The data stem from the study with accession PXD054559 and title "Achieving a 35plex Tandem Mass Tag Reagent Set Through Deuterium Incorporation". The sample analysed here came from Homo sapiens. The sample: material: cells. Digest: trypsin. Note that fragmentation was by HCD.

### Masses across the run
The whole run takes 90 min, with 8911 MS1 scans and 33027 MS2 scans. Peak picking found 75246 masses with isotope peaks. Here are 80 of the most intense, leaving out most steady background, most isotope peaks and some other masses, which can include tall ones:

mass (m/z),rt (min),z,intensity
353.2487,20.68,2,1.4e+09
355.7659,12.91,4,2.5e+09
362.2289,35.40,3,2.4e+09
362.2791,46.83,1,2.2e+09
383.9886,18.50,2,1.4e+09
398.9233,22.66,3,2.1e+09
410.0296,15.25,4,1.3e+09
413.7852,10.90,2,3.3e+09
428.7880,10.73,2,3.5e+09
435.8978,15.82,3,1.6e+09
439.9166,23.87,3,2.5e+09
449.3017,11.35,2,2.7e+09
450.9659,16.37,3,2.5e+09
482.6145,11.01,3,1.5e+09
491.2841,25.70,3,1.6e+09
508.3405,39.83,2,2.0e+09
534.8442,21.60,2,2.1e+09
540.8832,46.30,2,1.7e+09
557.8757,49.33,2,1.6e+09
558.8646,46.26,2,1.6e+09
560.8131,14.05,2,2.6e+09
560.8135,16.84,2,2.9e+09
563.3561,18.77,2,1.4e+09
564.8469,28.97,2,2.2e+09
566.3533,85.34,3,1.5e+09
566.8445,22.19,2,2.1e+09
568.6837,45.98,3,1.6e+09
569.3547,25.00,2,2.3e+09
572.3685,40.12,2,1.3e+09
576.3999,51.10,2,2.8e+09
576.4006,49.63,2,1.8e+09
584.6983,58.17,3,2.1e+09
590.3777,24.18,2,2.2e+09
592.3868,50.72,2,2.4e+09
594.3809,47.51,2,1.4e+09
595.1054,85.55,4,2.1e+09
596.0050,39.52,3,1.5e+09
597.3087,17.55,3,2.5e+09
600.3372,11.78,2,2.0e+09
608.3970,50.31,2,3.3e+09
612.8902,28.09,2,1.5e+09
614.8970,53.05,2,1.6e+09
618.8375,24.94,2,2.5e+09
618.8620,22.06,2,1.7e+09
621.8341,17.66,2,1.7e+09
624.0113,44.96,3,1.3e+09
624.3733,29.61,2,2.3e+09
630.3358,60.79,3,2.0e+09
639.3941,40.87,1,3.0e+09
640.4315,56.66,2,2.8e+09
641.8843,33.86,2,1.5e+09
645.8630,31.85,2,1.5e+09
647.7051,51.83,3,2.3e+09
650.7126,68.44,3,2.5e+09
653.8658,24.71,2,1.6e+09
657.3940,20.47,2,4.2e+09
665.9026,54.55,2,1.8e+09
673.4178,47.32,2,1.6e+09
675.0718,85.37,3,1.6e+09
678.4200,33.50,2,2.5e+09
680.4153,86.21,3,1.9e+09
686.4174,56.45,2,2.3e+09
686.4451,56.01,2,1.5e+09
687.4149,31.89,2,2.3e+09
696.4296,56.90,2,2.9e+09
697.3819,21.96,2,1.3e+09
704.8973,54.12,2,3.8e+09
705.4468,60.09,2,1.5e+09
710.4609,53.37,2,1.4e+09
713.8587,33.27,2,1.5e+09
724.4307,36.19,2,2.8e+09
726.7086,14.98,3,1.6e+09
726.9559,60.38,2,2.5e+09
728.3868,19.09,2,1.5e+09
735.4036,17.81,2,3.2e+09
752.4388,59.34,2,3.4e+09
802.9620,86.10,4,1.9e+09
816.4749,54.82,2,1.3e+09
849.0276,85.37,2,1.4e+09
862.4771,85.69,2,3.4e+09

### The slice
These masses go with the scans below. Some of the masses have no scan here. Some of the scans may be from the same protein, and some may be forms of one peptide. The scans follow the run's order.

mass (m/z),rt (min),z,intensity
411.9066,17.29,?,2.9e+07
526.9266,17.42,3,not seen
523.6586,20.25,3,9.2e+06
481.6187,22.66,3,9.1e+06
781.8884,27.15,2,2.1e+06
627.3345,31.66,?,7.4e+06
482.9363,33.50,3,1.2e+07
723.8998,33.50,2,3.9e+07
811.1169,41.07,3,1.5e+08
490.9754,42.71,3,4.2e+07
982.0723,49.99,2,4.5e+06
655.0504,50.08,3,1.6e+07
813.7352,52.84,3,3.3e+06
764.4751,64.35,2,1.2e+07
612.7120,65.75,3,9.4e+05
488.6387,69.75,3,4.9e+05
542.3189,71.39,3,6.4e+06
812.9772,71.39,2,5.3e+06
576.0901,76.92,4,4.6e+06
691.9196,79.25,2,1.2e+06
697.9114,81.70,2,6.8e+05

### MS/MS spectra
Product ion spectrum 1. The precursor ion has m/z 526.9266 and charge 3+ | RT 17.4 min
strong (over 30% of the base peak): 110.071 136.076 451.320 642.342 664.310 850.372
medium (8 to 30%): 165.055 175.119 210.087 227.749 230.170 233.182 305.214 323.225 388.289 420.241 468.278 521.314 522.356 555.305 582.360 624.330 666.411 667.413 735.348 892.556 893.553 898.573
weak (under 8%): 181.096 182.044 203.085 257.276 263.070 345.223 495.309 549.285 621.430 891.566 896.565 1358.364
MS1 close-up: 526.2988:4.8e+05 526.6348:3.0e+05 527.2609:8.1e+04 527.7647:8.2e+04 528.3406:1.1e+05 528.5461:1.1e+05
Labelled peaks: y1 +K(+304.21) (451.320), y2 +M (582.360), b1 +(+304.21)-D (420.241), b2 +E (549.285), b3 +D (664.310), b4 +A (735.348), b5 +D (850.372), intact tag (305.214)
Possible peptides:
1. (+304.21)-DEDADM(+15.99)MK(+304.21) 0.98
Source protein: Splicing factor C9orf78 (C9orf78, Q9NZ63)

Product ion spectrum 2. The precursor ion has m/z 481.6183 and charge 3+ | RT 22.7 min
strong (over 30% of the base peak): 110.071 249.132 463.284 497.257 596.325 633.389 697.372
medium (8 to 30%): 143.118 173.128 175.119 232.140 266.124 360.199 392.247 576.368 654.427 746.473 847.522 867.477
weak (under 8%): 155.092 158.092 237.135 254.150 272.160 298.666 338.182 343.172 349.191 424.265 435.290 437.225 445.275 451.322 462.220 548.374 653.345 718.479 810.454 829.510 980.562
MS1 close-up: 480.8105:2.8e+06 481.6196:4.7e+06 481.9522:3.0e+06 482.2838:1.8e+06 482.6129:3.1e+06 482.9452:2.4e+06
Labelled peaks: y1 +R (175.119), y2 +G (232.140), y3 +Q (360.199), y4 +H (497.257), y4^2+ (249.132), y5 +V (596.325), y5^2+ (298.666), y6 +T (697.372), y6^2+ (349.191), y7 +I (810.454), y8 +G (867.477), y9 +L (980.562), b1 +(+304.21)-S (392.247), b2 +A (463.284), b3 +L (576.368), b4 +G (633.389), b5 +I (746.473), b6 +T (847.522), y1-NH3 (158.092), y3-NH3 (343.172), b2-H2O (445.275), b6-H2O (829.510), a2 (435.290), a3 (548.374), a5 (718.479), internal VH (237.135), internal GIT-H2O (254.150), internal HQ (266.124), internal GIT (272.160), internal TVH (338.182), immonium H (110.071)
Possible peptides:
1. (+304.21)-SALGITVHQGR 0.99
Source protein: Kelch-like ECH-associated protein 1 (KEAP1, Q14145)

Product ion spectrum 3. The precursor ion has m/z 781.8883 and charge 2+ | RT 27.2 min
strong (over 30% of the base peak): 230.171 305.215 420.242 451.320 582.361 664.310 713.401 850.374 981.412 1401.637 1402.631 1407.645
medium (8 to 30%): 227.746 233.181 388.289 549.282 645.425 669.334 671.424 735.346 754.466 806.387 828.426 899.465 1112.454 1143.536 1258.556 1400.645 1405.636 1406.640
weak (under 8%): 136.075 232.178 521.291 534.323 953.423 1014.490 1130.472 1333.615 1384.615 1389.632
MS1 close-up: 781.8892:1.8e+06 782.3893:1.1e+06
Relative to scan 1, the neutral mass is about 16.00 Da lighter. The peaks in common include that scan's b1, b2, b3, b4, b5, y1 and y2.
Labelled peaks: y1 +K(+304.21) (451.320), y2 +M (582.361), y3 +M (713.401), y4 +D (828.426), y5 +A (899.465), y6 +D (1014.490), y7 +E (1143.536), b1 +(+304.21)-D (420.242), b2 +E (549.282), b3 +D (664.310), b4 +A (735.346), b5 +D (850.374), b6 +M (981.412), b7 +M (1112.454), a2 (521.291), a6 (953.423), intact tag (305.215)
Possible peptides:
1. (+304.21)-DEDADMMK(+304.21) 0.99
Source protein: Splicing factor C9orf78 (C9orf78, Q9NZ63)

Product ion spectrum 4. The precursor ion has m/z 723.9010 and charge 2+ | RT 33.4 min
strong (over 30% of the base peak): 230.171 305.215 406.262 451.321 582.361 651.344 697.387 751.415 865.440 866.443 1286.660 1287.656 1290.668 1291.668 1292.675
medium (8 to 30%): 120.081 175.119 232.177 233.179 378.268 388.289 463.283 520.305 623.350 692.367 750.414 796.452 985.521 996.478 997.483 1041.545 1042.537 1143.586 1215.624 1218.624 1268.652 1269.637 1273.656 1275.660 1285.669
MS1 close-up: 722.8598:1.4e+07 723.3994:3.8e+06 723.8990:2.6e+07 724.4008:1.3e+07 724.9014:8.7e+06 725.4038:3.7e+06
Labelled peaks: y1 +K(+304.21) (451.321), y2 +M (582.361), y3 +D (697.387), y4 +V (796.452), y7 +GGM (1041.545), b1 +(+304.21)-T (406.262), b2 +G (463.283), b3 +G (520.305), b4 +M (651.344), b5 +V (750.414), b6 +D (865.440), b7 +M (996.478), a1 (378.268), a4 (623.350), intact tag (305.215)
Possible peptides:
1. (+304.21)-TGGMVDMK(+304.21) 0.99
Source protein: Splicing factor C9orf78 (C9orf78, Q9NZ63)

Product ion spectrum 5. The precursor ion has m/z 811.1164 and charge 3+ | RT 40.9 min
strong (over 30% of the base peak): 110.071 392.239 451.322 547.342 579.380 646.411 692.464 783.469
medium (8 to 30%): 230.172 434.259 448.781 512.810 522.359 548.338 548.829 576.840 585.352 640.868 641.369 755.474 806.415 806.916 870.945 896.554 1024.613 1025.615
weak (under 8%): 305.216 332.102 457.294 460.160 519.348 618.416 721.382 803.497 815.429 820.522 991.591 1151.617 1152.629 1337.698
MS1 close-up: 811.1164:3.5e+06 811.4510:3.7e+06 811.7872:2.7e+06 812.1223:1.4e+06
Labelled peaks: y1 +K(+304.21) (451.322), y2 +A (522.359), y3 +G (579.380), y4 +I (692.464), y5 +Q (820.522), y7 +GN (991.591), y8 +C(+57.02) (1151.617), b1 +(+304.21)-E (434.259), b2 +I (547.342), b3 +V (646.411), b4 +H (783.469), b4^2+ (392.239), b5 +I (896.554), b5^2+ (448.781), b6 +Q (1024.613), b6^2+ (512.810), b8^2+ +AG (576.840), b9^2+ +Q (640.868), b12^2+ +C(+57.02)GN (806.415), y5-NH3 (803.497), a2 (519.348), a3 (618.416), a4 (755.474), internal C(+57.02)GN (332.102), internal QC(+57.02)GN (460.160), immonium H (110.071), intact tag (305.216), b9^2+ isotope (641.369), b12^2+ isotope (806.916), b6 isotope (1025.615), y8 isotope (1152.629)
Possible peptides:
1. (+304.21)-EIVHIQAGQC(+57.02)GNQIGAK(+304.21) 0.50
2. (+304.21)-EIVHLQAGQC(+57.02)GNQIGAK(+304.21) 0.50
Leucine and isoleucine cannot be told apart here.
Source protein: Tubulin beta-4B chain (TUBB4B, P68371) (or a close relative)

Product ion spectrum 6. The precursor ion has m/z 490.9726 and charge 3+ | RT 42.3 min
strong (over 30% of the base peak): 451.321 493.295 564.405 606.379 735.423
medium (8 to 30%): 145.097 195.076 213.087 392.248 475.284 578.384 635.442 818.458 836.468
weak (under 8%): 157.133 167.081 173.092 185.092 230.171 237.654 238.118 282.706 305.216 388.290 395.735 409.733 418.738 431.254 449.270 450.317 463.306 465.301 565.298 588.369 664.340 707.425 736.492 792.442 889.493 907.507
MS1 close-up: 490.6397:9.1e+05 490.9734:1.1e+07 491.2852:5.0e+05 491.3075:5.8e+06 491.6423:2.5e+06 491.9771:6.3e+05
Labelled peaks: y1 +K(+304.21) (451.321), y2 +L (564.405), y2^2+ (282.706), y3 +A (635.442), y4 +T (736.492), b1 +(+304.21)-S (392.248), b2 +T (493.295), b3 +I (606.379), b4 +E (735.423), b5 +T (836.468), b6 +A (907.507), b2-H2O (475.284), b3-H2O (588.369), b5-H2O (818.458), b6-H2O (889.493), a2 (465.301), a3 (578.384), a4 (707.425), internal TA-CO (145.097), internal TA (173.092), intact tag (305.216)
Possible peptides:
1. (+304.21)-STIETALK(+304.21) 0.99
Source protein: Translational activator of cytochrome c oxidase 1 (TACO1, Q9BSH4)

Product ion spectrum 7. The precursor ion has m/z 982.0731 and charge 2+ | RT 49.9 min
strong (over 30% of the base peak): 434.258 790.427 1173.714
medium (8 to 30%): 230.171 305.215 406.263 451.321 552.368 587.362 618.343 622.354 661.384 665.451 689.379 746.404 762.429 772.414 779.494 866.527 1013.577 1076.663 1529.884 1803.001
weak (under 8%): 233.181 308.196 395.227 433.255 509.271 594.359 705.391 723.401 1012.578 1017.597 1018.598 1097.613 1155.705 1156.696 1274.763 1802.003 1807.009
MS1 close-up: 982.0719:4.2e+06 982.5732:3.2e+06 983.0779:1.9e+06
Labelled peaks: y1 +K(+304.21) (451.321), y2 +T (552.368), y3 +L (665.451), y4 +N (779.494), y5 +S (866.527), y7 +PI (1076.663), y8 +P (1173.714), y8^2+ (587.362), y9 +T (1274.763), y12 +PSA (1529.884), b1 +(+304.21)-E (434.258), b3 +PS (618.343), b4 +A (689.379), b5 +T (790.427), b8 +PPI (1097.613), y8-H2O (1155.705), y8-NH3 (1156.696), b5-H2O (772.414), a1 (406.263), a4 (661.384), a5 (762.429), internal PPI (308.196), internal PPIS (395.227), internal PPISN (509.271), internal PPISNL (622.354), intact tag (305.215)
Possible peptides:
1. (+304.21)-EPSATPPISNLTK(+304.21) 0.99
Source protein: CAP-Gly domain-containing linker protein 1 (CLIP1, P30622)

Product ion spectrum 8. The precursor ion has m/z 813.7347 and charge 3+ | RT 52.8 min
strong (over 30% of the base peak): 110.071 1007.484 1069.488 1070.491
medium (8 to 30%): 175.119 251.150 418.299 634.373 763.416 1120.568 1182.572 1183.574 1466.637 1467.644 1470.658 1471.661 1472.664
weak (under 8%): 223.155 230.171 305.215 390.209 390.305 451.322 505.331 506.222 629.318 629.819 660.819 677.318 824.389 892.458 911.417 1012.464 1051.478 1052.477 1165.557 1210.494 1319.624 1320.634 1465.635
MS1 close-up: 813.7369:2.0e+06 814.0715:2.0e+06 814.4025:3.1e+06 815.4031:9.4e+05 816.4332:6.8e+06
Labelled peaks: y1 +R (175.119), y3 +TN (390.209), y6 +SAE (677.318), y7 +F (824.389), y8 +S (911.417), y9 +T (1012.464), y10 +G (1069.488), y11 +L (1182.572), y12 +H (1319.624), b1 +(+304.21)-I (418.299), b2 +S (505.331), b3 +E (634.373), b4 +E (763.416), b5 +E (892.458), b6 +D (1007.484), b7 +L (1120.568), b8^2+ +H (629.318), y10-H2O (1051.478), y11-NH3 (1165.557), a1 (390.305), internal LH-CO (223.155), internal LH (251.150), immonium H (110.071), intact tag (305.215), b8^2+ isotope (629.819), y10-H2O isotope (1052.477), y10 isotope (1070.491), y11 isotope (1183.574)
Possible peptides:
1. (+304.21)-ISEEEDLHLGTSFSAETNR 0.99
Source protein: Splicing factor C9orf78 (C9orf78, Q9NZ63)

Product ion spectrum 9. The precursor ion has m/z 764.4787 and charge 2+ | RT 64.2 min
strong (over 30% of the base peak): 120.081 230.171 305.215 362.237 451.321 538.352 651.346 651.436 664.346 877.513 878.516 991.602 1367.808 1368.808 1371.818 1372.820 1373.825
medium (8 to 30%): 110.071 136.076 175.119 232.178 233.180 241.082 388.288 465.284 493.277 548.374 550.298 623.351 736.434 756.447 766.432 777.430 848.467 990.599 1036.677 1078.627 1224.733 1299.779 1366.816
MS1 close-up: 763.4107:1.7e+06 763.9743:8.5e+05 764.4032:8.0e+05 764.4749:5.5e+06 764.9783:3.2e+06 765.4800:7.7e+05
Labelled peaks: y1 +K(+304.21) (451.321), y2 +S (538.352), y3 +I (651.436), b1 +(+304.21)-G (362.237), b2 +M (493.277), b3 +G (550.298), b4 +T (651.346), b6 +LL (877.513), b7 +I (990.599), a2 (465.284), a4 (623.351), intact tag (305.215)
Possible peptides:
1. (+304.21)-GMGTLLISK(+304.21) 0.65
2. (+304.21)-GMGTLLLSK(+304.21) 0.30
Leucine and isoleucine cannot be told apart here.
Source protein: Tubulin beta-4B chain (TUBB4B, P68371) (or a close relative)

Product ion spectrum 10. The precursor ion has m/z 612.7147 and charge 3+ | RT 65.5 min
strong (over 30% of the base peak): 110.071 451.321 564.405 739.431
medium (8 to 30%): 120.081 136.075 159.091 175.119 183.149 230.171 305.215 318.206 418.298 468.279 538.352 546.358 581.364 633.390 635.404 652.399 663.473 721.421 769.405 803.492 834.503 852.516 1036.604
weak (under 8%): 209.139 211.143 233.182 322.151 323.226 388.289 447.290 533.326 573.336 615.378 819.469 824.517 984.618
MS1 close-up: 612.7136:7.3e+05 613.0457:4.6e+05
Labelled peaks: y1 +K(+304.21) (451.321), y2 +L (564.405), y3 +V (663.473), y6 +PSH (984.618), b1 +(+304.21)-Y (468.279), b2 +L (581.364), b3 +A (652.399), b4 +S (739.431), b5 +L (852.516), b7 +PS (1036.604), b4-H2O (721.421), b5-H2O (834.503), a5 (824.517), internal LP-CO (183.149), internal LP (211.143), internal PSH (322.151), immonium H (110.071), immonium Y (136.075), intact tag (305.215)
Possible peptides:
1. (+304.21)-YLASLPSHVLK(+304.21) 0.99
Source protein: Zinc finger CCHC domain-containing protein 14 (ZCCHC14, Q8WYQ9)
Apparently also in the isolation window: (+304.21)-AAVSWLTPAPSK(+304.21)/3 at m/z 612.70, with b2 (447.290), y2 (538.352), b3 (546.358), b4 (633.390), y3 (635.404), y5 (803.492), b5 (819.469)

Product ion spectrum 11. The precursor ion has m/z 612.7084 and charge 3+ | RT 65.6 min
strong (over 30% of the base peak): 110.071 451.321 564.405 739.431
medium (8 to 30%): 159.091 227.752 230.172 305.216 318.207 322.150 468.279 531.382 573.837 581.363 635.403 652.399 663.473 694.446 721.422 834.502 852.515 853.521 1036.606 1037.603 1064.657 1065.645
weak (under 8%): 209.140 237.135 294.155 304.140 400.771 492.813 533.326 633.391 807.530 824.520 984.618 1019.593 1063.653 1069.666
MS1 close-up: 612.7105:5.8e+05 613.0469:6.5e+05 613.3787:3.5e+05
Same precursor as scan 10 and at about the same time. Recurring here: scan 10's b3, b4, b5, b7, y1, y2, y3 and y6.
Labelled peaks: y1 +K(+304.21) (451.321), y2 +L (564.405), y3 +V (663.473), y4^2+ +H (400.771), y6 +PS (984.618), y6^2+ (492.813), b1 +(+304.21)-Y (468.279), b2 +L (581.363), b3 +A (652.399), b4 +S (739.431), b5 +L (852.515), b7 +PS (1036.606), b4-H2O (721.422), b5-H2O (834.502), a5 (824.520), internal HV-CO (209.140), internal HV (237.135), internal PSH-H2O (304.140), internal PSH (322.150), immonium H (110.071), intact tag (305.216)
Possible peptides:
1. (+304.21)-YLASLPSHVLK(+304.21) 0.90
Source protein: Zinc finger CCHC domain-containing protein 14 (ZCCHC14, Q8WYQ9)

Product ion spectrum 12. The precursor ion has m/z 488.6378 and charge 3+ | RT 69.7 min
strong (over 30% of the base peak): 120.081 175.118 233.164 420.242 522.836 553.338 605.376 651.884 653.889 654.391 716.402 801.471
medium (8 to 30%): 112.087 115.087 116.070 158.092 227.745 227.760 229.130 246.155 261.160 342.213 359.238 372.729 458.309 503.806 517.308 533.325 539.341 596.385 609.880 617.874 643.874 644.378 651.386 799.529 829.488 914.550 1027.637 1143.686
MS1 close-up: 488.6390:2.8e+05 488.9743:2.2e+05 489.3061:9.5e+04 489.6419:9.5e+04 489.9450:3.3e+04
Labelled peaks: y1 +R (175.118), y2 +A (246.155), y3 +L (359.238), y4 +V (458.309), y5 +F (605.376), y9^2+ (522.836), b1 +(+304.21)-D (420.242), b2 +L (533.325), b6^2+ (503.806), b7^2+ +V (553.338), b8^2+ +L (609.880), y1-NH3 (158.092), y2-NH3 (229.130), y3-NH3 (342.213), y6-NH3^2+ (372.729), y7-NH3 (801.471), y8-NH3 (914.550), y9-NH3 (1027.637), immonium R-NH3 (112.087), immonium F (120.081)
Possible peptides:
1. (+304.21)-DLLGRFVLAR 0.99
Source protein: FAST kinase domain-containing protein 4 (TBRG4, Q969Z0)

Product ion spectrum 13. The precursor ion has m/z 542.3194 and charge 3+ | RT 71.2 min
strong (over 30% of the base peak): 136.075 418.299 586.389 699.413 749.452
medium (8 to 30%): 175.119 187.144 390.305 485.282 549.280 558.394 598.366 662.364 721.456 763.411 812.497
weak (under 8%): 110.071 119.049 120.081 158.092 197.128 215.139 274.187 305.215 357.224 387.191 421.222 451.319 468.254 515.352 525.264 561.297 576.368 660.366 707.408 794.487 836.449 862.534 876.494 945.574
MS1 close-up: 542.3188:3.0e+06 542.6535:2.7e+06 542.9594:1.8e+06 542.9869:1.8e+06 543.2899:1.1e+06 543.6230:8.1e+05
Labelled peaks: y1 +R (175.119), y2 +V (274.187), y3 +M(+15.99) (421.222), y4 +Q (549.280), y5 +I (662.364), y6 +T (763.411), y7 +L (876.494), b1 +(+304.21)-L (418.299), b2 +P (515.352), b3 +A (586.389), b4 +Y (749.452), b5 +L (862.534), y1-NH3 (158.092), y3-CH4SO (357.224), y4-CH4SO (485.282), y5-CH4SO (598.366), y6-CH4SO (699.413), y7-CH4SO (812.497), b6-H2O (945.574), a1 (390.305), a3 (558.394), a4 (721.456), internal LT-CO (187.144), internal LT-H2O (197.128), internal LT (215.139), immonium Y (136.075), intact tag (305.215)
Possible peptides:
1. (+304.21)-LPAYLTIQM(+15.99)VR 0.99
Source protein: Ubiquitin carboxyl-terminal hydrolase 14 (USP14, P54578)

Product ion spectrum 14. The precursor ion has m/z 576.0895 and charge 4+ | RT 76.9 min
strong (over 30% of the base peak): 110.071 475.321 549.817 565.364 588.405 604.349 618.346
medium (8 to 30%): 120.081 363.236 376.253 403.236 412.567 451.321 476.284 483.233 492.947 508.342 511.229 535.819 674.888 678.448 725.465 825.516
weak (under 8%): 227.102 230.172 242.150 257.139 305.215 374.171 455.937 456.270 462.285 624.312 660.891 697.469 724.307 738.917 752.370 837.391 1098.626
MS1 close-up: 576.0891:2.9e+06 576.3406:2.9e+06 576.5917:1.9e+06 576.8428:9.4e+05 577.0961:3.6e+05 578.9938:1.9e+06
Labelled peaks: y1 +K(+304.21) (451.321), y2 +G (508.342), y3 +G (565.364), y4 +L (678.448), y5 +F (825.516), b1 +(+304.21)-A (376.253), b2 +V (475.321), b3 +L (588.405), b4 +H (725.465), b4^2+ (363.236), b6^2+ +PE (476.284), b7 +F (1098.626), b7^2+ (549.817), b8^2+ +H (618.346), b8^3+ (412.567), b9^2+ +I (674.888), b10^2+ +Q (738.917), b10^3+ (492.947), a4 (697.469), internal PE (227.102), internal IQ (242.150), internal PEF (374.171), internal HPEF (511.229), internal PEFHI (624.312), internal PEFHIQ (752.370), immonium H (110.071), immonium F (120.081), intact tag (305.215)
Possible peptides:
1. (+304.21)-AVLHPEFHIQFLGGK(+304.21) 0.99
Source protein: FAST kinase domain-containing protein 4 (TBRG4, Q969Z0)

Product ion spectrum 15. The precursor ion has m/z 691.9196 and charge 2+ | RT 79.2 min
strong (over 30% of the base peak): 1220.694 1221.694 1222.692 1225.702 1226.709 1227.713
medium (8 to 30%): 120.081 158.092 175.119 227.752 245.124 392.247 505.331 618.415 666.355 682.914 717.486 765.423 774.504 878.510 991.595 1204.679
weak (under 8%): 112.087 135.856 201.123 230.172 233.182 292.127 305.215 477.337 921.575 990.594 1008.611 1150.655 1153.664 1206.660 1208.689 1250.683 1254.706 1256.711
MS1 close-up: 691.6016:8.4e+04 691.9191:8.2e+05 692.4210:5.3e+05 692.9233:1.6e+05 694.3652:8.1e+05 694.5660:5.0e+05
Labelled peaks: y1 +R (175.119), y6 (666.355), y7 +V (765.423), y8 +L (878.510), y9 +L (991.595), b1 +(+304.21)-S (392.247), b2 +L (505.331), b3 +L (618.415), b4 +V (717.486), b5 +G (774.504), b6 +F (921.575), b7 +S (1008.611), y1-NH3 (158.092), y2-NH3 (245.124), b7-H2O (990.594), a2 (477.337), p-H2O^2+ (682.914), internal GFS (292.127), immonium R-NH3 (112.087), immonium F (120.081), intact tag (305.215)
Possible peptides:
1. (+304.21)-SLLVGFSLSR 0.99
Source protein: Protein GPR108 (GPR108, Q9NPR9)

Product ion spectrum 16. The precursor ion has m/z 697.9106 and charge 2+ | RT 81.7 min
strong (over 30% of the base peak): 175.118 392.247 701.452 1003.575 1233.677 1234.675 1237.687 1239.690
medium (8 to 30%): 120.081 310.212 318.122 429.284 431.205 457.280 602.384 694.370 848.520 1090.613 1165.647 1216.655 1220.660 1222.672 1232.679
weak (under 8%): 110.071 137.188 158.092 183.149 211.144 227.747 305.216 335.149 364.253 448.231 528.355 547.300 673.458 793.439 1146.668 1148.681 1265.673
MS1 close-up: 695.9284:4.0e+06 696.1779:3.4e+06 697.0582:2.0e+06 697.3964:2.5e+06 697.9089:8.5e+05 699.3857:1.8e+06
Labelled peaks: y1 +R (175.118), y2 +C(+57.02) (335.149), y3 +L (448.231), y4 +V (547.300), y5 +F (694.370), y6 +V (793.439), y8 +PL (1003.575), b1 +(+304.21)-S (392.247), b3 +PL (602.384), b4 +V (701.452), b5 +F (848.520), y1-NH3 (158.092), y2-NH3 (318.122), y3-NH3 (431.205), a1 (364.253), a4 (673.458), internal PLV (310.212), internal PLVF (457.280), immonium F (120.081), intact tag (305.216)
Possible peptides:
1. (+304.21)-SPLVFVLC(+57.02)R 0.99
Source protein: Uncharacterized protein C2orf72 (C2orf72, A6NCS6)

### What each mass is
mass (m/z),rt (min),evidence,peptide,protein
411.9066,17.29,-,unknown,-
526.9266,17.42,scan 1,(+304.21)-DEDADM(+15.99)MK(+304.21),C9orf78
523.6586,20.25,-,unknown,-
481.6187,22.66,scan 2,(+304.21)-SALGITVHQGR,KEAP1
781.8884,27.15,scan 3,(+304.21)-DEDADMMK(+304.21),C9orf78
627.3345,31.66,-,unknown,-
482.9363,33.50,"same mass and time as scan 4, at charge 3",(+304.21)-TGGMVDMK(+304.21),C9orf78
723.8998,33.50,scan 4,(+304.21)-TGGMVDMK(+304.21),C9orf78
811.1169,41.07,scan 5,(+304.21)-EIVHIQAGQC(+57.02)GNQIGAK(+304.21) (I or L uncertain),TUBB4B (or a close relative)
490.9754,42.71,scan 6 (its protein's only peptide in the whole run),(+304.21)-STIETALK(+304.21),TACO1 (rests on one peptide)
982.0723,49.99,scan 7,(+304.21)-EPSATPPISNLTK(+304.21),CLIP1
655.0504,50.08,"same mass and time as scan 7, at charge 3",(+304.21)-EPSATPPISNLTK(+304.21),CLIP1
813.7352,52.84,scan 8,(+304.21)-ISEEEDLHLGTSFSAETNR,C9orf78
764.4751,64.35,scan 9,(+304.21)-GMGTLLISK(+304.21) (I or L uncertain),TUBB4B (or a close relative)
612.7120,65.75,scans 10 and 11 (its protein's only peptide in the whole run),(+304.21)-YLASLPSHVLK(+304.21),ZCCHC14 (rests on one peptide)
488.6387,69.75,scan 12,(+304.21)-DLLGRFVLAR,TBRG4
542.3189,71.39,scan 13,(+304.21)-LPAYLTIQM(+15.99)VR,USP14
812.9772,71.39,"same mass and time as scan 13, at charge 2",(+304.21)-LPAYLTIQM(+15.99)VR,USP14
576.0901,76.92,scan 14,(+304.21)-AVLHPEFHIQFLGGK(+304.21),TBRG4
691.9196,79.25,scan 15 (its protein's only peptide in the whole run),(+304.21)-SLLVGFSLSR,GPR108 (rests on one peptide)
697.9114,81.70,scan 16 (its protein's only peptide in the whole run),(+304.21)-SPLVFVLC(+57.02)R,C2orf72 (rests on one peptide)

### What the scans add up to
- Scans 1, 3, 4 and 8: 3 peptides of Splicing factor C9orf78 (C9orf78, Q9NZ63). These scans cover residues 73-80, 90-108 and 110-117 of its 289 residues.
- Scans 5 and 9: 2 peptides of Tubulin beta-4B chain (TUBB4B, P68371). These scans cover residues 3-19 and 146-154 of its 445 residues. Each could also come from a close relative.
- Scans 12 and 14: 2 peptides of FAST kinase domain-containing protein 4 (TBRG4, Q969Z0). These scans cover residues 429-443 and 577-586 of its 631 residues.